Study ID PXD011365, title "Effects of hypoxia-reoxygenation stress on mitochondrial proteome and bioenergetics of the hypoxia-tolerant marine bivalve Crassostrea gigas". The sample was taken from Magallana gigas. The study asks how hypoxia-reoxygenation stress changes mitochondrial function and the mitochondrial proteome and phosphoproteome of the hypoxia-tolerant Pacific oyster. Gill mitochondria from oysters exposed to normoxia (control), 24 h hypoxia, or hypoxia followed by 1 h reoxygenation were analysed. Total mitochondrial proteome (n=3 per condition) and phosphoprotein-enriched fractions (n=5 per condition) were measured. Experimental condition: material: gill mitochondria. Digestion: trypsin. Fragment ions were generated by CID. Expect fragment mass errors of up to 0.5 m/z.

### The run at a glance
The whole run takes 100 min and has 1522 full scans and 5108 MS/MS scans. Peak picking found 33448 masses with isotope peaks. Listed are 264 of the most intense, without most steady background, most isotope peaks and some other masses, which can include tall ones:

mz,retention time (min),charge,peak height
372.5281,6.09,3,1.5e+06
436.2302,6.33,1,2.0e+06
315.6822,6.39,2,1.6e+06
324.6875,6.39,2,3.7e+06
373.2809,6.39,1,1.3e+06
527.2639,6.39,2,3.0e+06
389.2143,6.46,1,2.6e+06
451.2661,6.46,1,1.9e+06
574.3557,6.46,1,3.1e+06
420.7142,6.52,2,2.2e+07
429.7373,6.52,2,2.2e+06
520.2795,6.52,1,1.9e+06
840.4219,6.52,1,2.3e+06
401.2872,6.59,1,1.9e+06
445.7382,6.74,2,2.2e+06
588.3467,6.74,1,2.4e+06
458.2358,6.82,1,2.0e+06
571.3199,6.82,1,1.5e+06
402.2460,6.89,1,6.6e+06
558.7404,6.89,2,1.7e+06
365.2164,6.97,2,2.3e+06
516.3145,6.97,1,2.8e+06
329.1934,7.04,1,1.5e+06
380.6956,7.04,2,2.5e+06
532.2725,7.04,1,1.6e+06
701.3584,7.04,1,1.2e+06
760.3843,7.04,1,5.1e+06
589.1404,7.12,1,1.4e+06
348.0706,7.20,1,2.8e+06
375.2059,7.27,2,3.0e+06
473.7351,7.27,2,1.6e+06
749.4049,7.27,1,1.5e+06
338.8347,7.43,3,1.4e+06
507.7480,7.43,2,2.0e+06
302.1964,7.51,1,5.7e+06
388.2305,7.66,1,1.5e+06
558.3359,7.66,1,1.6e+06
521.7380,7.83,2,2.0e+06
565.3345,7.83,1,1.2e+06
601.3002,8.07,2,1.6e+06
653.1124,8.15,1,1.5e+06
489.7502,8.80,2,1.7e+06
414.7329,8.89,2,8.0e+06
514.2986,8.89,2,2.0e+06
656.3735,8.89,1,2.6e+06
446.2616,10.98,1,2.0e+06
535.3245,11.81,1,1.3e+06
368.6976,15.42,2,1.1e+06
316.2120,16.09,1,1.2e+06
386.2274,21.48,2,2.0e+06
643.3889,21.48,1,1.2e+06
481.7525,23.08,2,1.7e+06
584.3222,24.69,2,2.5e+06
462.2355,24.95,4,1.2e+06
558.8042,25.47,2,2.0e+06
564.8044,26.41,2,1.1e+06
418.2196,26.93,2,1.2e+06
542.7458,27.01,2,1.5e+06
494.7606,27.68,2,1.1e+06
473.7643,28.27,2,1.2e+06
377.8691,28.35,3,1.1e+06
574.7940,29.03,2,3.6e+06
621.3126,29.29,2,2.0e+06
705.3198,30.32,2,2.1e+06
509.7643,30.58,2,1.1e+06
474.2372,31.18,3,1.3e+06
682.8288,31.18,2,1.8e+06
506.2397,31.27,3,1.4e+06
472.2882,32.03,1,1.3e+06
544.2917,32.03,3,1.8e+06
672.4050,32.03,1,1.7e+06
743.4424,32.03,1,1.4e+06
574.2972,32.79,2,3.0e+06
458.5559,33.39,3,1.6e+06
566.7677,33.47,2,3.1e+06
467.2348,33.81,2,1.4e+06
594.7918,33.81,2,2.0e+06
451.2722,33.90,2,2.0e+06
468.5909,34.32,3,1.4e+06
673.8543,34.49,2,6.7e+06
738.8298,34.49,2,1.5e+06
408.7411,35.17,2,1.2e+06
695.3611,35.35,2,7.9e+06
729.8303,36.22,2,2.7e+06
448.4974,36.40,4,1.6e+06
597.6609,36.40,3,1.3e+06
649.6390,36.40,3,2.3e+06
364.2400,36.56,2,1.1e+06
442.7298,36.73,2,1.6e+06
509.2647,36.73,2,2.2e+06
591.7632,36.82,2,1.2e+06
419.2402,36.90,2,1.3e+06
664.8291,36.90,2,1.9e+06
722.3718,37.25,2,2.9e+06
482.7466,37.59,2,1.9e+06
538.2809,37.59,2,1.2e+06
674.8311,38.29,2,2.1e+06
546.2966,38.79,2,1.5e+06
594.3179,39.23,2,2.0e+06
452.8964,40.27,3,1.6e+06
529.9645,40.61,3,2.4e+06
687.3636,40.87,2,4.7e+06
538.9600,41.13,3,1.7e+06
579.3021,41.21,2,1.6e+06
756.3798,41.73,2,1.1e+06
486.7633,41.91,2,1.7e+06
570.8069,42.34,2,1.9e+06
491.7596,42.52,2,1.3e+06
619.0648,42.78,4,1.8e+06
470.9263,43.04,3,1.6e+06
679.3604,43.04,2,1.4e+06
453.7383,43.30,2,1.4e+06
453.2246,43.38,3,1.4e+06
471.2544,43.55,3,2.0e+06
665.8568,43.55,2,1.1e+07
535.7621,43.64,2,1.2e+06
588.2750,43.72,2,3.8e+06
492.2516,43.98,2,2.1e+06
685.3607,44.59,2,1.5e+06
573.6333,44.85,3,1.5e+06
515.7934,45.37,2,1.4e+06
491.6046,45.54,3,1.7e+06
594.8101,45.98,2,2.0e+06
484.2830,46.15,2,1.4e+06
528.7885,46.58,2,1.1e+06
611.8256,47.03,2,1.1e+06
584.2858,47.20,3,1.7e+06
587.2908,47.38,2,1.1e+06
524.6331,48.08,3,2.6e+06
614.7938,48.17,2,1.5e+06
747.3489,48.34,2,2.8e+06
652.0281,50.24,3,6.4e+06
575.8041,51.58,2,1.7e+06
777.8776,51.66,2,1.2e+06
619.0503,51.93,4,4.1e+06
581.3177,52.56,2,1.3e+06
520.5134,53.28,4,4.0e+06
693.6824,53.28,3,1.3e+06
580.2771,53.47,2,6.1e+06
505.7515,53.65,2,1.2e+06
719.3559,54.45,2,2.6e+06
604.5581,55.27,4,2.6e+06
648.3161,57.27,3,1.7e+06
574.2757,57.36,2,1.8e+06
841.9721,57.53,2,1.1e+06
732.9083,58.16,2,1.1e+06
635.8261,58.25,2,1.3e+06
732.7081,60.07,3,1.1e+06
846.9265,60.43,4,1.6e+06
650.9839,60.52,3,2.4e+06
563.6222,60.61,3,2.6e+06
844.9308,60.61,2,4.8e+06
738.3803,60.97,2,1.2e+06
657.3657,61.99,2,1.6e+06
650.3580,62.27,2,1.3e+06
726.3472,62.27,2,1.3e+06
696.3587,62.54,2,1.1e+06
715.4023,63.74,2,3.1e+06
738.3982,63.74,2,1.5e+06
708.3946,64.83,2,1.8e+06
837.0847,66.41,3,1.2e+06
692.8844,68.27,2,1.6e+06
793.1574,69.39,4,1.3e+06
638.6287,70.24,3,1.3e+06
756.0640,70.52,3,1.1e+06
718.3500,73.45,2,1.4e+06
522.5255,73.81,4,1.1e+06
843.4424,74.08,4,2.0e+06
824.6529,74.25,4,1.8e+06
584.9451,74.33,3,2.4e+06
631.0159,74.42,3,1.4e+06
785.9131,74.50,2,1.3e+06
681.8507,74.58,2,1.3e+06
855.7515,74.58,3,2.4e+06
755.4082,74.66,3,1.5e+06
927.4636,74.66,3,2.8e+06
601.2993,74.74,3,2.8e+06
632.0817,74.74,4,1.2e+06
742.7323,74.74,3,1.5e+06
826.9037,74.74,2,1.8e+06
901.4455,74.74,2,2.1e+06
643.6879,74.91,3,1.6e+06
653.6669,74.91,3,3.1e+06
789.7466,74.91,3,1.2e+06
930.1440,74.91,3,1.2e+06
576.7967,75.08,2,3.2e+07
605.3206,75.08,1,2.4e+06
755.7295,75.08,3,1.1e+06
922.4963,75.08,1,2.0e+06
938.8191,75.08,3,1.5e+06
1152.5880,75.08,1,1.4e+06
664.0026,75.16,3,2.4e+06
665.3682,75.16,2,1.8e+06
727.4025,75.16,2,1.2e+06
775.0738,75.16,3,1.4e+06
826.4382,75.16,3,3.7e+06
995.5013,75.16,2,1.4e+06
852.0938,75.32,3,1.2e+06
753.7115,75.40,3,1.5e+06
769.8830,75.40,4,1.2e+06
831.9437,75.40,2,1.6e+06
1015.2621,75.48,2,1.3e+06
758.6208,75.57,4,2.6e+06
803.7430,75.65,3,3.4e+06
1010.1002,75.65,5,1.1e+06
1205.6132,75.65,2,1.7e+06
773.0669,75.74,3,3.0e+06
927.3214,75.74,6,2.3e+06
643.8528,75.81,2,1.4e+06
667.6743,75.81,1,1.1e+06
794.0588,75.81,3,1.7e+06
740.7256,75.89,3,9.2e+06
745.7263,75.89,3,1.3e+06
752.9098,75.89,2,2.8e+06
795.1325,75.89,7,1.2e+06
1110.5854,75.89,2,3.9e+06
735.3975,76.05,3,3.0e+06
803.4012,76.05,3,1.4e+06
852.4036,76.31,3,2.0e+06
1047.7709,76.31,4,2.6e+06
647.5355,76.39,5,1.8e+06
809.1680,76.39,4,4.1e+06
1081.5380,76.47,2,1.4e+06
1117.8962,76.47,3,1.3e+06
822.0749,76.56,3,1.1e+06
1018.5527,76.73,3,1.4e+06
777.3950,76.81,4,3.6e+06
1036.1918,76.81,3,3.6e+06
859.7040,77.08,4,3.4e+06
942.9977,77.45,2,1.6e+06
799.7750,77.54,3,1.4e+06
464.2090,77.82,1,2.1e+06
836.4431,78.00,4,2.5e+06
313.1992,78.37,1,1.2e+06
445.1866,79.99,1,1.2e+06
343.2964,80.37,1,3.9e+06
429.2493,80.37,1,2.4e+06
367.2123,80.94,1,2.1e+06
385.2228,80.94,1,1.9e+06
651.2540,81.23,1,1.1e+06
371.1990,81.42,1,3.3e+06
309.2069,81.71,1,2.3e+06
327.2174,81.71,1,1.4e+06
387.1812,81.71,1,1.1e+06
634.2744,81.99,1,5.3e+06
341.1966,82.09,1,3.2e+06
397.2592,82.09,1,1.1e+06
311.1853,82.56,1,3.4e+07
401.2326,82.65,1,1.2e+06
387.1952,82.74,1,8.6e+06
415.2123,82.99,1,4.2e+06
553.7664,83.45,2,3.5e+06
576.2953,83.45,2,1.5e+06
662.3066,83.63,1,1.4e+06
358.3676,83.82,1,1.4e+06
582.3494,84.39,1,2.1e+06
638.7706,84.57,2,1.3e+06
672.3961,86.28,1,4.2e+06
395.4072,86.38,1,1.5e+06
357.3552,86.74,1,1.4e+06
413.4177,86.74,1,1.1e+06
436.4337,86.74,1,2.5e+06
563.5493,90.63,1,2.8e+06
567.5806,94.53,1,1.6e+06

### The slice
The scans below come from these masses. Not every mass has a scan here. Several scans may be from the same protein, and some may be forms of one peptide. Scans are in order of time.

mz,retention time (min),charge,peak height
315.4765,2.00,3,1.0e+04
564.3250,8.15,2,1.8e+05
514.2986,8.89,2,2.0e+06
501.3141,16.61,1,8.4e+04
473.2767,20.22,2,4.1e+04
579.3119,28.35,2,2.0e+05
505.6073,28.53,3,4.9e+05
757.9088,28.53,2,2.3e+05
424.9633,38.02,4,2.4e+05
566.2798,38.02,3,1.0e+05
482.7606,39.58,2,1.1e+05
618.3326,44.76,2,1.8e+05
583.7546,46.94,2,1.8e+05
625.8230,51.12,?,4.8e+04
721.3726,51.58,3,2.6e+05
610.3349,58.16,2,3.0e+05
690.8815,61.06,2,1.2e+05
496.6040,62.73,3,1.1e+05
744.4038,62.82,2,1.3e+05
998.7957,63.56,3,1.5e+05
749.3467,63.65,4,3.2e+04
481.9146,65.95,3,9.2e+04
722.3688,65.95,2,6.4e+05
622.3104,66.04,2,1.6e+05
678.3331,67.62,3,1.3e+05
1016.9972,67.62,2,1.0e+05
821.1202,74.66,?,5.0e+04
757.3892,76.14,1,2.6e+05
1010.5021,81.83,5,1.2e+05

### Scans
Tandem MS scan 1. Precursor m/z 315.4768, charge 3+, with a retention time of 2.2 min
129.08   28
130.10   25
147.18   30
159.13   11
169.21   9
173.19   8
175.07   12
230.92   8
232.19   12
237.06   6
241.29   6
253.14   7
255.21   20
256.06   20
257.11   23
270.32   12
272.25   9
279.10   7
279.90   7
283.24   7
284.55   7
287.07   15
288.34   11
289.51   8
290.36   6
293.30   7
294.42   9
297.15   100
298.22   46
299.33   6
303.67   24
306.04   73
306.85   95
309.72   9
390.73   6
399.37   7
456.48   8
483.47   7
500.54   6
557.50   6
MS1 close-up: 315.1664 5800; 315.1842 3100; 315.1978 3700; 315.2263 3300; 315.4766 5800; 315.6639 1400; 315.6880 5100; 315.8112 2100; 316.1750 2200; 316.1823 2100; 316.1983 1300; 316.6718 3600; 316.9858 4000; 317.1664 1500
Peaks accounted for: none made
Ranked matches: not identified

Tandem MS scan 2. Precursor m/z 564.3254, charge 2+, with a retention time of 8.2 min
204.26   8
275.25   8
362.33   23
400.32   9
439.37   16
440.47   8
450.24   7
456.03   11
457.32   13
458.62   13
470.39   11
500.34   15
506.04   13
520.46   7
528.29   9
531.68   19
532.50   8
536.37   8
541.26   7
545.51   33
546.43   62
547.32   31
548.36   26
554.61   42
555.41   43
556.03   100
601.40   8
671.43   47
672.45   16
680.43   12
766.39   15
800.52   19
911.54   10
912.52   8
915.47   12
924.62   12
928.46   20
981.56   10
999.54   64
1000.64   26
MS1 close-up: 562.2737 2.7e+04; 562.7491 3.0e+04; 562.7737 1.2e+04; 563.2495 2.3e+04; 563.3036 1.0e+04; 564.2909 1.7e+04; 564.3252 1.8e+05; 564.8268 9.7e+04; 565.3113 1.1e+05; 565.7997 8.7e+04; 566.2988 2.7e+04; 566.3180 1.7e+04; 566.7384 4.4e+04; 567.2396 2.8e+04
Peaks accounted for:
204.26  y2 +GK
275.25  y3 +A
362.33  y4 +S
671.43  y7 +PIV
800.52  y8 +E
928.46  y9 +Q
999.54  y10 +A
500.34  y10++
457.32  b4
766.39  b7 +PIV
924.62  b9 +SA
981.56  b10 +G
911.54  y9-NH3
456.03  y9-H2O++
439.37  b4-H2O
536.37  b5-H2O
555.41  precursor-H2O++
672.45  y7 isotope
1000.64  y10 isotope
Ranked matches:
#1 KAQEPIVSAGK (prob. 99%)
From: a variant or close relative of Talin-1 (A0A8W8NQ89, Magallana gigas)

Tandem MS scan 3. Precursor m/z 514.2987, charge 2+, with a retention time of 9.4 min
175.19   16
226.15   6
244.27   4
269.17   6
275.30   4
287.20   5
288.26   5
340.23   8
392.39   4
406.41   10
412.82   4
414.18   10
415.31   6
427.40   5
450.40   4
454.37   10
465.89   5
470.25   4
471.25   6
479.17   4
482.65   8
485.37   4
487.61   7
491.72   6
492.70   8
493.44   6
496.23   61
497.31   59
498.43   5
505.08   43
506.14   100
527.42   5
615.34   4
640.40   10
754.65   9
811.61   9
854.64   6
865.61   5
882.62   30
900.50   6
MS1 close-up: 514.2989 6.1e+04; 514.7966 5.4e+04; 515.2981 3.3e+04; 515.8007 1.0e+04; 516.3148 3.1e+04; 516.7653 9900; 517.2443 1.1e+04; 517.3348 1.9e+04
Peaks accounted for: none made
Ranked matches: unknown

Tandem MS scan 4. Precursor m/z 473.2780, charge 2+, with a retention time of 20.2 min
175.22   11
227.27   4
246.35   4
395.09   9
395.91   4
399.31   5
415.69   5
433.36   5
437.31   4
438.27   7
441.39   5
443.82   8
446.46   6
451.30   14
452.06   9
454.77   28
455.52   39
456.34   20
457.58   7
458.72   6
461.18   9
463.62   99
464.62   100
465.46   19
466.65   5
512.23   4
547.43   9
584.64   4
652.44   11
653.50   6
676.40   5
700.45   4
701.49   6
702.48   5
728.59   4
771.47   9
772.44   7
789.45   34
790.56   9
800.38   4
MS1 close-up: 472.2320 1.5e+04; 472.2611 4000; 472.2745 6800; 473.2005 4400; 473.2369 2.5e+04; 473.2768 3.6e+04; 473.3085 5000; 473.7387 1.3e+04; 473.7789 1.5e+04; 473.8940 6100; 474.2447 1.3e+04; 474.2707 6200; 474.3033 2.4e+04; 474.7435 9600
Peaks accounted for:
175.22  y1 +R
547.43  y5
676.40  y6 +E
789.45  y7 +L
399.31  b3 +RLE
512.23  b4 +L
700.45  b6 +TS
771.47  b7 +A
464.62  precursor-H2O++
790.56  y7 isotope
Ranked matches:
#1 RLELTSAR (prob. 99%)
From: Cell adhesion molecule-related/down-regulated by oncogenes (CGI_10013481, K1R2P7, Magallana gigas)

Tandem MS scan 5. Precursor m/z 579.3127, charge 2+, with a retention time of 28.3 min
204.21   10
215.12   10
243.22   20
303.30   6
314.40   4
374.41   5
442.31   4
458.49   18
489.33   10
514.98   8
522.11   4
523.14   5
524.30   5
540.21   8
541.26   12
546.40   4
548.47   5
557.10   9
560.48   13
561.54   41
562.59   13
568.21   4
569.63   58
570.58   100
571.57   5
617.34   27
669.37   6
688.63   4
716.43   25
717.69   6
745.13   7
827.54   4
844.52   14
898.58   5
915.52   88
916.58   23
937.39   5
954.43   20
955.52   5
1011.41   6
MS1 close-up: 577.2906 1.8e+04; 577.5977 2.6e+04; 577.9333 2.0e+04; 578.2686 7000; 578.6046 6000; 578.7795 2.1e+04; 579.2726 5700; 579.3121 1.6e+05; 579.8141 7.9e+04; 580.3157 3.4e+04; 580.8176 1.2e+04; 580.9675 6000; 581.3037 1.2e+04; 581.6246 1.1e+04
Peaks accounted for:
204.21  y2 +GK
303.30  y3 +V
374.41  y4 +A
489.33  y5 +D
617.34  y6 +Q
716.43  y7 +V
844.52  y8 +Q
915.52  y9 +A
458.49  y9++
243.22  b2 +IE
314.40  b3 +A
442.31  b4 +Q
541.26  b5 +V
669.37  b6 +Q
954.43  b9 +DAV
1011.41  b10 +G
898.58  y9-NH3
215.12  a2
570.58  precursor-H2O++
916.58  y9 isotope
955.52  b9 isotope
Ranked matches:
#1 IEAQVQDAVGK (prob. 99%)
From: Succinate-semialdehyde dehydrogenase, mitochondrial (CGI_10008392, K1PV02, Magallana gigas)

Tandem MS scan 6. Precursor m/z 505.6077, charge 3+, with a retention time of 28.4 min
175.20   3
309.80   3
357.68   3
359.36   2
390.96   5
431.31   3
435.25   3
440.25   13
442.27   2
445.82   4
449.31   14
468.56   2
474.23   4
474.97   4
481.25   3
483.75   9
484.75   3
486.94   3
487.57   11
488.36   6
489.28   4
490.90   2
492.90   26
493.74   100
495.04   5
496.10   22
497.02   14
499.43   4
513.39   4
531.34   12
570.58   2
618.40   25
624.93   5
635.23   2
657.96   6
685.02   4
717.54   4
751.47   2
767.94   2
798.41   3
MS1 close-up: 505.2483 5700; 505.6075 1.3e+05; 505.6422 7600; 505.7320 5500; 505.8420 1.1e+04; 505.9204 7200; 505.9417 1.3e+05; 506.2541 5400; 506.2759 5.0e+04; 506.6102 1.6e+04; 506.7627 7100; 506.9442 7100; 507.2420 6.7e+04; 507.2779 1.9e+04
Peaks accounted for:
474.23  y4
531.34  y5 +G
618.40  y6 +S
717.54  y7 +V
359.36  y7++
442.27  b4
798.41  b8
449.31  b9++ +V
493.74  y10-NH3++
440.25  b9-H2O++
483.75  b10-H2O++
492.90  b10++ or y10-H2O++
Ranked matches:
#1 KDPTAPSTVSGVEVK (prob. 99%)
From: Uncharacterized protein (A0A8W8NR62, Magallana gigas)

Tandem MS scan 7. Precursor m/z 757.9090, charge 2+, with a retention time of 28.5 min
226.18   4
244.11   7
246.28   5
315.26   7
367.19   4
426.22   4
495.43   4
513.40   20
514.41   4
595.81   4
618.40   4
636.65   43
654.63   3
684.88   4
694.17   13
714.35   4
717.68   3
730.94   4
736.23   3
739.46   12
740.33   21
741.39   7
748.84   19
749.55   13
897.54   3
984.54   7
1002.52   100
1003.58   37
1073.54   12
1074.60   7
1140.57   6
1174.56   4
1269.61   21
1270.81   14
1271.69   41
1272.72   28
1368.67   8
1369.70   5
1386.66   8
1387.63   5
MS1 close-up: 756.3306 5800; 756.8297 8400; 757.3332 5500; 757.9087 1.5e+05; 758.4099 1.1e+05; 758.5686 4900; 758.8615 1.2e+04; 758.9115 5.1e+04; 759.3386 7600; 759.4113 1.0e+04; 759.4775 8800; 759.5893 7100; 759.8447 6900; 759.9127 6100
Peaks accounted for:
246.28  y2 +VK
618.40  y6
1002.52  y10
1073.54  y11 +A
1174.56  y12 +T
1271.69  y13 +P
636.65  y13++
1386.66  y14 +D
694.17  y14++
244.11  b2 +KD
897.54  b9
1140.57  b12 +SGV
1269.61  b13 +E
226.18  b2-H2O
513.40  b5 or y5-H2O
748.84  precursor-H2O++
1003.58  y10 isotope
1074.60  y11 isotope
1270.81  b13 isotope
1272.72  y13 isotope
1387.63  y14 isotope
Ranked matches:
#1 KDPTAPSTVSGVEVK (prob. 99%)
From: Uncharacterized protein (A0A8W8NR62, Magallana gigas)

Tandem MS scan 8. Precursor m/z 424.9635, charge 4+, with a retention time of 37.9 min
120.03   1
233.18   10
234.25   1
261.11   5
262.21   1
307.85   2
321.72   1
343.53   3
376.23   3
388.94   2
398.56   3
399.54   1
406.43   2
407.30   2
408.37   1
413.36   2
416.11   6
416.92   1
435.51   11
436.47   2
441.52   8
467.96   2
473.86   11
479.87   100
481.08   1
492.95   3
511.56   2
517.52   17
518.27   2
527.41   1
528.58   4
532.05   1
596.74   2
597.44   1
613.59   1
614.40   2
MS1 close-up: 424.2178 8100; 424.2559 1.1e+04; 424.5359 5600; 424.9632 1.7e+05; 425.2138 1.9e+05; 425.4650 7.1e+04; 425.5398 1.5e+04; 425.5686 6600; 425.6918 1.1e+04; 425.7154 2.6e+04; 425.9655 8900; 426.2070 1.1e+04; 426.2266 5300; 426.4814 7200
Peaks accounted for:
614.40  y5
307.85  y5++
492.95  y9++
528.58  y10++ +A
441.52  y12+++ +EH
479.87  y13+++ +D
517.52  y14+++ +I
261.11  b2 +FI
376.23  b3 +D
473.86  y13-H2O+++
233.18  a2
Ranked matches:
#1 FIDEHAISVASQDHK (prob. 99%)
From: Transglutaminase-like domain-containing protein (A0A8W8ILL9, Magallana gigas)

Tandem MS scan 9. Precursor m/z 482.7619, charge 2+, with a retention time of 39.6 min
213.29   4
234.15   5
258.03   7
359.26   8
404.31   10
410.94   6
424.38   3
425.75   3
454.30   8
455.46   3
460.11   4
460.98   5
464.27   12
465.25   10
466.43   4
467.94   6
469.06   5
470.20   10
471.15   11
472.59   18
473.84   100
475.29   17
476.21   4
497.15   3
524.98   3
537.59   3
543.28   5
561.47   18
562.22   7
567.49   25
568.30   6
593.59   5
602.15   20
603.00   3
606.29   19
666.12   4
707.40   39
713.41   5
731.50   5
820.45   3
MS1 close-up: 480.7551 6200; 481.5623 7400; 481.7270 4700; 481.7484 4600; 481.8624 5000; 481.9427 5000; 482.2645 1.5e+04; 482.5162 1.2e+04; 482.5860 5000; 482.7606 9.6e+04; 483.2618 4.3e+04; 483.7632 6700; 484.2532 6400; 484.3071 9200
Peaks accounted for:
234.15  y2 +SK
404.31  y4 +GL
475.29  y5 +A
606.29  y6 +M
707.40  y7 +T
820.45  y8 +L
410.94  y8++
258.03  b3 +SGL
359.26  b4 +T
561.47  b6 +MA
731.50  b8 +GL
543.28  b6-H2O
713.41  b8-H2O
473.84  precursor-H2O++
476.21  y5 isotope
Ranked matches:
#1 SGLTMAGLSK (prob. 99%)
From: Talin-1 (A0A8W8NQ89, Magallana gigas)

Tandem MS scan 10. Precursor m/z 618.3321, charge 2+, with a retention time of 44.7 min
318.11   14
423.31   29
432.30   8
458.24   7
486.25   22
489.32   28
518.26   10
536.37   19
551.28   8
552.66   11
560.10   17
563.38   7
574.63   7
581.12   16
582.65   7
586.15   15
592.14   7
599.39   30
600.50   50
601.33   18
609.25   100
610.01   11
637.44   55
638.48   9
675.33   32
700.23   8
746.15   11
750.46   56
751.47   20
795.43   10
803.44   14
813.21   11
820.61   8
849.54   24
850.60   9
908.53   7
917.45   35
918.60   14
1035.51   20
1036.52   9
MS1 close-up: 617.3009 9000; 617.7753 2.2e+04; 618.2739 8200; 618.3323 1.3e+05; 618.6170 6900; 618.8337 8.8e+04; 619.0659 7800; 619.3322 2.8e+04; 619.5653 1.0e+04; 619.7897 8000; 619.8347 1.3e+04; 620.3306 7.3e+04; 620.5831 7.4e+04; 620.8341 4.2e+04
Peaks accounted for:
423.31  y3 +M[Oxidation]EK
536.37  y4 +L
637.44  y5 +T
750.46  y6 +L
849.54  y7 +V
1035.51  y9 +GE
486.25  b5
599.39  b6 +L
700.23  b7 +T
795.43  b8-H2O
458.24  a5
518.26  y4-H2O or y9++
609.25  precursor-H2O++
638.48  y5 isotope
751.47  y6 isotope
850.60  y7 isotope
1036.52  y9 isotope
Ranked matches:
#1 LSGEVLTLM[Oxidation]EK (prob. 99%)
From: Band 7 domain-containing protein (A0A8W8L6N7, Magallana gigas)

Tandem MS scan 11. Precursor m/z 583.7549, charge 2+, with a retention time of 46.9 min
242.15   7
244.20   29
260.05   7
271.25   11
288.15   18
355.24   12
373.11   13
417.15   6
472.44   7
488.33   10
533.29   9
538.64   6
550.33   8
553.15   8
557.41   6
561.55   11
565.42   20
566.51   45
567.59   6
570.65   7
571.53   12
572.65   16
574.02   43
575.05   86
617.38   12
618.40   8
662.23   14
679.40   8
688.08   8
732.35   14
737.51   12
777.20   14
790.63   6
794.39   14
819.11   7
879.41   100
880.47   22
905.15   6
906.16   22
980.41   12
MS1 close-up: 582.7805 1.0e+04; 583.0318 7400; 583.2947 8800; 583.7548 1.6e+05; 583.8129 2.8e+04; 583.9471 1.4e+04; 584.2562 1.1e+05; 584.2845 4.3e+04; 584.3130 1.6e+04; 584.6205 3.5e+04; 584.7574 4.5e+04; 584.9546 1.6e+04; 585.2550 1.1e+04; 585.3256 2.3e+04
Peaks accounted for:
244.20  y2 +PK
373.11  y3 +E
488.33  y4 +D
617.38  y5 +E
732.35  y6 +D
879.41  y7 +F
980.41  y8 +T
288.15  b2 +WT
550.33  b4 +FD
679.40  b5 +E
794.39  b6 +D
355.24  y3-H2O
417.15  b3-H2O
260.05  a2
575.05  precursor-H2O++
880.47  y7 isotope
Ranked matches:
#1 WTFDEDEPK (prob. 99%)
From: SEA domain-containing protein (A0A8W8IY06, Magallana gigas)

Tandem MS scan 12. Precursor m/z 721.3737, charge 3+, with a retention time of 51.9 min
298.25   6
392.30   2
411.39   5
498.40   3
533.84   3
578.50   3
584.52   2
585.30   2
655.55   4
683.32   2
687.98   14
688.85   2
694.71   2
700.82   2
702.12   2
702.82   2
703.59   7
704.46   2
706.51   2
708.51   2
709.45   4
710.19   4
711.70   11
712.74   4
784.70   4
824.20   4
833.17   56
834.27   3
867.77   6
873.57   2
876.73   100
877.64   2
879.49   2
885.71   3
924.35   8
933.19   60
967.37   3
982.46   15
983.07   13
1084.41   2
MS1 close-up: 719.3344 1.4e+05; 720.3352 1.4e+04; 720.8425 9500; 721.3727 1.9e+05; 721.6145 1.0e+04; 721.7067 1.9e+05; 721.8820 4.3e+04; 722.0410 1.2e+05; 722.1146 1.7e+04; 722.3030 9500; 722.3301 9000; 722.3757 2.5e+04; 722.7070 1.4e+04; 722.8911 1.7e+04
Peaks accounted for:
392.30  y4
706.51  y7 +KGE
533.84  y10++ +VNF
833.17  y16++
876.73  y17++ +S
933.19  y18++ +I
982.46  y19++ +V
687.98  y20+++ +P
298.25  b3 +TPV
411.39  b4 +I
498.40  b5 +S
924.35  y18-H2O++ or y18-NH3++
Ranked matches:
#1 TPVISPDGTVEVNFKGETGSK (prob. 99%)
From: Uncharacterized protein (A0A8W8NR62, Magallana gigas)

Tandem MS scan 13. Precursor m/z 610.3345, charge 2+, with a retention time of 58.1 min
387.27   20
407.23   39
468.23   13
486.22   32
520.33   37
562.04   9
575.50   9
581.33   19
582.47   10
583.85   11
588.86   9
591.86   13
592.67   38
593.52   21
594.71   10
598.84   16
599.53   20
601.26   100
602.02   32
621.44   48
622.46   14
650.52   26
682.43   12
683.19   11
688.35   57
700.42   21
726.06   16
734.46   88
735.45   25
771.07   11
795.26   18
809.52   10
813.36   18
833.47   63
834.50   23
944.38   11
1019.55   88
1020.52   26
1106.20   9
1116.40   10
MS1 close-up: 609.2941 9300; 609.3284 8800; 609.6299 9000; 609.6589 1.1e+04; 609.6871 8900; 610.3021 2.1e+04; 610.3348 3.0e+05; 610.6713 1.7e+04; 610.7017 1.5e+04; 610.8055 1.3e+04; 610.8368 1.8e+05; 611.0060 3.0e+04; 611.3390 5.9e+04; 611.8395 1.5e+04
Against scan 10, this peptide measures about 16.00 Da lighter. Shared peaks include scan 10's b5 and b7. Moved by the same mass: that scan's y3 to 407.23, y4 to 520.33, y5 to 621.44, y6 to 734.46, y7 to 833.47.
Peaks accounted for:
407.23  y3 +MEK
520.33  y4 +L
621.44  y5 +T
734.46  y6 +L
833.47  y7 +V
1019.55  y9 +GE
387.27  b4
486.22  b5 +V
700.42  b7 +LT
813.36  b8 +L
468.23  b5-H2O
581.33  b6-H2O
682.43  b7-H2O
601.26  precursor-H2O++
622.46  y5 isotope
735.45  y6 isotope
834.50  y7 isotope
1020.52  y9 isotope
Ranked matches:
#1 LSGEVLTLMEK (prob. 99%)
From: Band 7 domain-containing protein (A0A8W8L6N7, Magallana gigas)

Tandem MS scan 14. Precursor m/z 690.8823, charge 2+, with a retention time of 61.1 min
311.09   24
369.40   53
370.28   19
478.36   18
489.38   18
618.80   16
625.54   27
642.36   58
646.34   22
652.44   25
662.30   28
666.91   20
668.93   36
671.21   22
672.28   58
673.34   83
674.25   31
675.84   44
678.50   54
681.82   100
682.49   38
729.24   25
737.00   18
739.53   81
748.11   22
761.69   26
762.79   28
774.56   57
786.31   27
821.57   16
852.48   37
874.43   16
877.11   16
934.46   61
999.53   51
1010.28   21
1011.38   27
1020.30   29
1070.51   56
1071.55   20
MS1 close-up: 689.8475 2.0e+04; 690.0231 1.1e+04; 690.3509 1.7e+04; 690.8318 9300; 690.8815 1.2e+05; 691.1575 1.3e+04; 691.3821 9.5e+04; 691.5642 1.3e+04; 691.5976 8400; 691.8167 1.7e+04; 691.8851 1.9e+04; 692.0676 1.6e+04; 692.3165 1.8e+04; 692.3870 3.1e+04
Peaks accounted for:
489.38  y4
652.44  y5 +Y
739.53  y6 +S
852.48  y7 +L
999.53  y8 +F
1070.51  y9 +A
311.09  b3 +NPV
642.36  b6 +AFL
729.24  b7 +S
1020.30  b9 +YQ
874.43  b8-H2O
681.82  precursor-H2O++
1071.55  y9 isotope
Ranked matches:
#1 NPVAFLSYQTLK (prob. 99%)
From: VWFA domain-containing protein (A0A8W8N857, Magallana gigas)

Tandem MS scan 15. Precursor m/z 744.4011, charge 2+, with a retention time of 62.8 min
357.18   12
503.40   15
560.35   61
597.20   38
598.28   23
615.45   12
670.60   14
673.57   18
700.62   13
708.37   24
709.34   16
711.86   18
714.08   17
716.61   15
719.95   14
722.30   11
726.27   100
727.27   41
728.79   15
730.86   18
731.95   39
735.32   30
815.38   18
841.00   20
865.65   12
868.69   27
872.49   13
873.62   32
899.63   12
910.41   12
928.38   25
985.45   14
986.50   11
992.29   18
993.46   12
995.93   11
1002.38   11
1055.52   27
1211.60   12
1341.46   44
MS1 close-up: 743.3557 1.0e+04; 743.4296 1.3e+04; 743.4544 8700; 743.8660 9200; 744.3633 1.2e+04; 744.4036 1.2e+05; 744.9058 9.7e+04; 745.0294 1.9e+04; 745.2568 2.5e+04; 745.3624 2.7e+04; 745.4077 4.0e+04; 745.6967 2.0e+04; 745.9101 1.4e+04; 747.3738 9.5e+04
Peaks accounted for:
503.40  y4
560.35  y5 +G
673.57  y6 +I
873.62  y8 +EA
615.45  b6
815.38  b8 +EA
928.38  b9 +I
985.45  b10 +G
1341.46  b13 +QEV
357.18  y3-H2O
597.20  b6-H2O
726.27  b7-H2O
910.41  b9-H2O
735.32  precursor-H2O++
727.27  b7-H2O isotope
Ranked matches:
#1 ALESTIEAIGQEVK (prob. 99%)
From: Talin-1 (A0A8W8NQ89, Magallana gigas)

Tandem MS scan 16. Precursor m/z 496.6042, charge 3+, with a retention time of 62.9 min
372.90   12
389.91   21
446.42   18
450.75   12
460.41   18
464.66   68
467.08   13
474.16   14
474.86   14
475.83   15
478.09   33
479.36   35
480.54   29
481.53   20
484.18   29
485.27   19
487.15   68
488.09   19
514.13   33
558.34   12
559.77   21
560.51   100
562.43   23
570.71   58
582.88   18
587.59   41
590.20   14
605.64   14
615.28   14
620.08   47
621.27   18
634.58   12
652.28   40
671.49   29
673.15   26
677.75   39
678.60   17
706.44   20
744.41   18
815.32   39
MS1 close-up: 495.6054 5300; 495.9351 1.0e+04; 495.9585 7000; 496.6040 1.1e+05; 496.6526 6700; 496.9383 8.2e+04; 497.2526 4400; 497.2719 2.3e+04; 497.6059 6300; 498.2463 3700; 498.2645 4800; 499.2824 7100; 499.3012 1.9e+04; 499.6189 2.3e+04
The same neutral mass as scan 15, at another charge and at about the same time. Recurring here: scan 15's b6, b8 and y5.
Peaks accounted for:
560.51  y5
587.59  y11++
652.28  y12++ +E
615.28  b6
815.32  b8 +EA
464.66  b9++ +I
671.49  b13++
372.90  y7++ or b7++
484.18  b5-H2O or b10-H2O++
744.41  y7 or b7
Ranked matches:
#1 ALESTIEAIGQEVK (prob. 90%)
From: Talin-1 (A0A8W8NQ89, Magallana gigas)

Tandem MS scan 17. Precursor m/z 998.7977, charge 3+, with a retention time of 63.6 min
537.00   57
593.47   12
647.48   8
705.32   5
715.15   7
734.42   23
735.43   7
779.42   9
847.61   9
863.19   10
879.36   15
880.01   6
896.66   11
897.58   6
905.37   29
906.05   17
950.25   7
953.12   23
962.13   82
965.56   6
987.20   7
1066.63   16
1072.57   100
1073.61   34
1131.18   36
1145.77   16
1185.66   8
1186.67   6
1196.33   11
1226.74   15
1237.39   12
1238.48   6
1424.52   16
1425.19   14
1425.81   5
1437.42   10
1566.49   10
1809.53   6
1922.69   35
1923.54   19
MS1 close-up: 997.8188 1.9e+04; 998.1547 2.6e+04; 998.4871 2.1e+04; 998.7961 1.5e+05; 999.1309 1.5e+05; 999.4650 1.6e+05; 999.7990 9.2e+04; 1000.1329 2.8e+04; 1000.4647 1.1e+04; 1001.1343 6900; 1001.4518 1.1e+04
Peaks accounted for:
647.48  y6
734.42  y7 +S
847.61  y8 +I
1072.57  y10 +PQ
537.00  y10++
1185.66  y11 +I
593.47  y11++
715.15  y13++ +NE
779.42  y14++ +E
879.36  y16++ +SL
965.56  y18++ +TA
1066.63  y20++ +SD
1145.77  y22++ +SA
1196.33  y23++ +T
705.32  b8
863.19  b10 +SA
950.25  b11 +S
1237.39  b14 +DTA
1437.42  b16 +SL
1566.49  b17 +E
1809.53  b19 +NE
905.37  b19++
1922.69  b20 +I
962.13  b20++
1131.18  b23++ +PQI
1424.52  b29++
953.12  b20-H2O++
896.66  b19-H2O++ or b19-NH3++
735.43  y7 isotope
1073.61  y10 isotope
1186.67  y11 isotope
1238.48  b14 isotope
1923.54  b20 isotope
Ranked matches:
#1 SSGDDAATSASDTASLENEIPQISGDSQIK (prob. 90%)
From: Fibrillin-1 (CGI_10021081, K1RFL8, Magallana gigas)

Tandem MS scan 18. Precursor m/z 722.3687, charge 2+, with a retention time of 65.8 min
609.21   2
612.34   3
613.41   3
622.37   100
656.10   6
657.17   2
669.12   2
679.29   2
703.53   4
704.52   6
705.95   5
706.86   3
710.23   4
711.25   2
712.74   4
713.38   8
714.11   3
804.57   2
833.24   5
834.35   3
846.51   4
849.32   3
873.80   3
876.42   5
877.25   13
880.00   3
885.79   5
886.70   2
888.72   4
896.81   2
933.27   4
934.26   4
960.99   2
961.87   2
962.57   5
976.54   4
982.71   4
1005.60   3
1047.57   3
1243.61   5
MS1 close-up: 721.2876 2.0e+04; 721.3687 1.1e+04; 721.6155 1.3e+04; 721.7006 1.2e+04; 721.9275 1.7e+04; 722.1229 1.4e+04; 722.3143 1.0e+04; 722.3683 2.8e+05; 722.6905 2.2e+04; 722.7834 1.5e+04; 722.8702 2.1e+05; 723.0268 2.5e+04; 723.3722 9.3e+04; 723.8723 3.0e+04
Peaks accounted for:
804.57  y6
976.54  y8 +GD
1047.57  y9 +A
1243.61  y11 +PV
1005.60  b10
622.37  y11++ or b7-H2O
Ranked matches:
#1 TVPVAGDFFAYTR (prob. 99%)
From: aldehyde dehydrogenase (NAD(+)) (CGI_10012671, K1QNT7, Magallana gigas)

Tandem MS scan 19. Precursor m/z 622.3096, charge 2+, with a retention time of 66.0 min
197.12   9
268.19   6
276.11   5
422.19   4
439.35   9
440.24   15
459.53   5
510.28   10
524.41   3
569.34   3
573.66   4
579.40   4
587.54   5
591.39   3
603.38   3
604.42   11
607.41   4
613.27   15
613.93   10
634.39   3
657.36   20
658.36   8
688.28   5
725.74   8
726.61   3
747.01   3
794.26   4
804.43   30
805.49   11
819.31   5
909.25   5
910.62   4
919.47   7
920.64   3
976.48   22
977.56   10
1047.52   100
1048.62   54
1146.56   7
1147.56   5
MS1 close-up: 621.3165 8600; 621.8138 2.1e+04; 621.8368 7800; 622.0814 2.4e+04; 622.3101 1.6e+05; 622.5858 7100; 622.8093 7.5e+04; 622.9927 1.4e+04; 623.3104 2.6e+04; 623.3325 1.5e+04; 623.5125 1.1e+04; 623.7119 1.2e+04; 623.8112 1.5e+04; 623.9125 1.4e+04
Compared with scan 18, the neutral mass is about 200.12 Da lighter. The peaks in common include that scan's y6, y8 and y9.
Peaks accounted for:
276.11  y2 +TR
439.35  y3 +Y
510.28  y4 +A
657.36  y5 +F
804.43  y6 +F
919.47  y7 +D
976.48  y8 +G
1047.52  y9 +A
524.41  y9++
1146.56  y10 +V
197.12  b2 +PV
268.19  b3 +A
440.24  b5 +GD
569.34  b6-H2O
613.27  precursor-H2O++
658.36  y5 isotope
920.64  y7 isotope
977.56  y8 isotope
1048.62  y9 isotope
1147.56  y10 isotope
Ranked matches:
#1 PVAGDFFAYTR (prob. 99%)
From: aldehyde dehydrogenase (NAD(+)) (CGI_10012671, K1QNT7, Magallana gigas)

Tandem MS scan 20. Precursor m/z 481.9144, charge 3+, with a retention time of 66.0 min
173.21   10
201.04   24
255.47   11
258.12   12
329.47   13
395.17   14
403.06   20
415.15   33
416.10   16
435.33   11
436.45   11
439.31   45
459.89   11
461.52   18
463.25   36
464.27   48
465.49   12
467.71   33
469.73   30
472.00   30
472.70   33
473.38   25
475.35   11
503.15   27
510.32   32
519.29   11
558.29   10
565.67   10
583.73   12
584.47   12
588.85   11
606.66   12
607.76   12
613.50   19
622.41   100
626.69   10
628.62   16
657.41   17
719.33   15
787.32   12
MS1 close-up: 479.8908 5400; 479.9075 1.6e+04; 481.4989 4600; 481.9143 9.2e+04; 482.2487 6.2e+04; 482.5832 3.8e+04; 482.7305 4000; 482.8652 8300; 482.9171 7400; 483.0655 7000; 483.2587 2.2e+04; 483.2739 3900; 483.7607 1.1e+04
Relative to scan 19, the neutral mass is about 200.12 Da heavier. The peaks in common include that scan's y3, y4 and y5.
Peaks accounted for:
439.31  y3 +YTR
510.32  y4 +A
657.41  y5 +F
329.47  y5++
403.06  y6++ +F
622.41  y11++
201.04  b2 +TV
787.32  b8
467.71  b9++ +F
258.12  y2-H2O
173.21  a2
Ranked matches:
#1 TVPVAGDFFAYTR (prob. 99%)
From: aldehyde dehydrogenase (NAD(+)) (CGI_10012671, K1QNT7, Magallana gigas)

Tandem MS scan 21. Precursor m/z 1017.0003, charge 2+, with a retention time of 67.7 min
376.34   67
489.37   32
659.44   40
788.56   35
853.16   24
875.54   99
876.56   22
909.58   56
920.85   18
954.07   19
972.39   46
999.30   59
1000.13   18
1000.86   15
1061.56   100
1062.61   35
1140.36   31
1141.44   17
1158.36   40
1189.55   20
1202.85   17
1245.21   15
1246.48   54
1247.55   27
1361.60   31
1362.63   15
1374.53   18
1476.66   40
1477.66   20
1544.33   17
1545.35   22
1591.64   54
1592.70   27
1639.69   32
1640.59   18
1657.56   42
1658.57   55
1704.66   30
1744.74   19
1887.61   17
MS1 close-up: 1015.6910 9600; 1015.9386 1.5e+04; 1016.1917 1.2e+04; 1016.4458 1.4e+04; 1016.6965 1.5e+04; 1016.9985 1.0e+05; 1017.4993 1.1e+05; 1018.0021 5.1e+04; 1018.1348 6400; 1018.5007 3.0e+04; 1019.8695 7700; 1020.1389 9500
Peaks accounted for:
376.34  y4
489.37  y5 +I
659.44  y7 +GL
788.56  y8 +E
875.54  y9 +S
1061.56  y10 +W
1189.55  y11 +Q
1246.48  y12 +G
1361.60  y13 +D
1476.66  y14 +D
1591.64  y15 +D
1704.66  y16 +L
853.16  y16++
909.58  y17++ +I
972.39  b9
1158.36  b10 +W
1245.21  b11 +S
1374.53  b12 +E
1657.56  b15 +GLI
1744.74  b16 +S
1140.36  b10-H2O
1639.69  b15-H2O
876.56  y9 isotope
1062.61  y10 isotope
1247.55  y12 isotope
1362.63  y13 isotope
1477.66  y14 isotope
1592.70  y15 isotope
1640.59  b15-H2O isotope
Ranked matches:
#1 SQILDDDGQWSEGLISAAK (prob. 99%)
From: Talin-1 (A0A8W8NQ89, Magallana gigas)

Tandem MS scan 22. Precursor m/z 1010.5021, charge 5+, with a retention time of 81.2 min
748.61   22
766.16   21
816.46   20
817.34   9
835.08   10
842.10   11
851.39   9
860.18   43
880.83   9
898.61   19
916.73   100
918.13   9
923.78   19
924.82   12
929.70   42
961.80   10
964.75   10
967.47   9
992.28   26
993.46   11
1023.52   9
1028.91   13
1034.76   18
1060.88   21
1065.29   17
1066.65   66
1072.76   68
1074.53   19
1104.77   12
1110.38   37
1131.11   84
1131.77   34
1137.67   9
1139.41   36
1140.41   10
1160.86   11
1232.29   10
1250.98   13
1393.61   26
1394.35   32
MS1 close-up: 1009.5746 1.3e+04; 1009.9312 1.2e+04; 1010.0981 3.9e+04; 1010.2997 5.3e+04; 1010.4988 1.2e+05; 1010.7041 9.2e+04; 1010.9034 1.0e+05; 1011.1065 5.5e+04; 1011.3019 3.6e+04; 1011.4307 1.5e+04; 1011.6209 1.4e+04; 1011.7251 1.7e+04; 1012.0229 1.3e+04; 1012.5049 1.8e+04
Peaks accounted for: none made
Ranked matches: unidentified

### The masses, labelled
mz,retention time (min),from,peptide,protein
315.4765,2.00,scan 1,unknown,-
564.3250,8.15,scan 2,KAQEPIVSAGK,a variant or close relative of Talin-1 (A0A8W8NQ89)
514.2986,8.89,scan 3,unknown,-
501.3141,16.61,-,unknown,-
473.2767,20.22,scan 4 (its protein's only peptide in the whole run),RLELTSAR,Cell adhesion molecule-related/down-regulated by oncogenes (K1R2P7) (rests on one peptide)
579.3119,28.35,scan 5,IEAQVQDAVGK,"Succinate-semialdehyde dehydrogenase, mitochondrial (K1PV02)"
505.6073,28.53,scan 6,KDPTAPSTVSGVEVK,Uncharacterized protein (A0A8W8NR62)
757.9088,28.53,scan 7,KDPTAPSTVSGVEVK,Uncharacterized protein (A0A8W8NR62)
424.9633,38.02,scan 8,FIDEHAISVASQDHK,Transglutaminase-like domain-containing protein (A0A8W8ILL9)
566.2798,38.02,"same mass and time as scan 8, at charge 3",FIDEHAISVASQDHK,Transglutaminase-like domain-containing protein (A0A8W8ILL9)
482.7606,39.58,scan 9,SGLTMAGLSK,Talin-1 (A0A8W8NQ89)
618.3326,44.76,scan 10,LSGEVLTLM[Oxidation]EK,Band 7 domain-containing protein (A0A8W8L6N7)
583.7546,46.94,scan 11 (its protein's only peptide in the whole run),WTFDEDEPK,SEA domain-containing protein (A0A8W8IY06) (rests on one peptide)
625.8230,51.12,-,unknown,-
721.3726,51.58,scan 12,TPVISPDGTVEVNFKGETGSK,Uncharacterized protein (A0A8W8NR62)
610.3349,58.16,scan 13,LSGEVLTLMEK,Band 7 domain-containing protein (A0A8W8L6N7)
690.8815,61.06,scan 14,NPVAFLSYQTLK,VWFA domain-containing protein (A0A8W8N857)
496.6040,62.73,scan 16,ALESTIEAIGQEVK,Talin-1 (A0A8W8NQ89)
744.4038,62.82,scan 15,ALESTIEAIGQEVK,Talin-1 (A0A8W8NQ89)
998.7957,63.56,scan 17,SSGDDAATSASDTASLENEIPQISGDSQIK,Fibrillin-1 (K1RFL8)
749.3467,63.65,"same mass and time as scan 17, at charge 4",SSGDDAATSASDTASLENEIPQISGDSQIK,Fibrillin-1 (K1RFL8)
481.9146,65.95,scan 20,TVPVAGDFFAYTR,aldehyde dehydrogenase (NAD(+)) (K1QNT7)
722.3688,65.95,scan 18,TVPVAGDFFAYTR,aldehyde dehydrogenase (NAD(+)) (K1QNT7)
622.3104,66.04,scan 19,PVAGDFFAYTR,aldehyde dehydrogenase (NAD(+)) (K1QNT7)
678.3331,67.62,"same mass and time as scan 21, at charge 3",SQILDDDGQWSEGLISAAK,Talin-1 (A0A8W8NQ89)
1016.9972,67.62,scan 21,SQILDDDGQWSEGLISAAK,Talin-1 (A0A8W8NQ89)
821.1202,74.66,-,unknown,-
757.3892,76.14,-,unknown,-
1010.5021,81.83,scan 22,unknown,-

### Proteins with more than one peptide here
- Scans 2, 9, 15, 16 and 21: 4 peptides of Talin-1 (A0A8W8NQ89, Magallana gigas) or of its close relatives.
- Scans 6, 7 and 12: 2 peptides of Uncharacterized protein (A0A8W8NR62, Magallana gigas). These scans cover residues 418-438 and 446-460 of its 810 residues.
- Scans 18, 19 and 20: 2 peptides of aldehyde dehydrogenase (NAD(+)) (CGI_10012671, K1QNT7, Magallana gigas). These scans cover residues 162-174 of its 519 residues.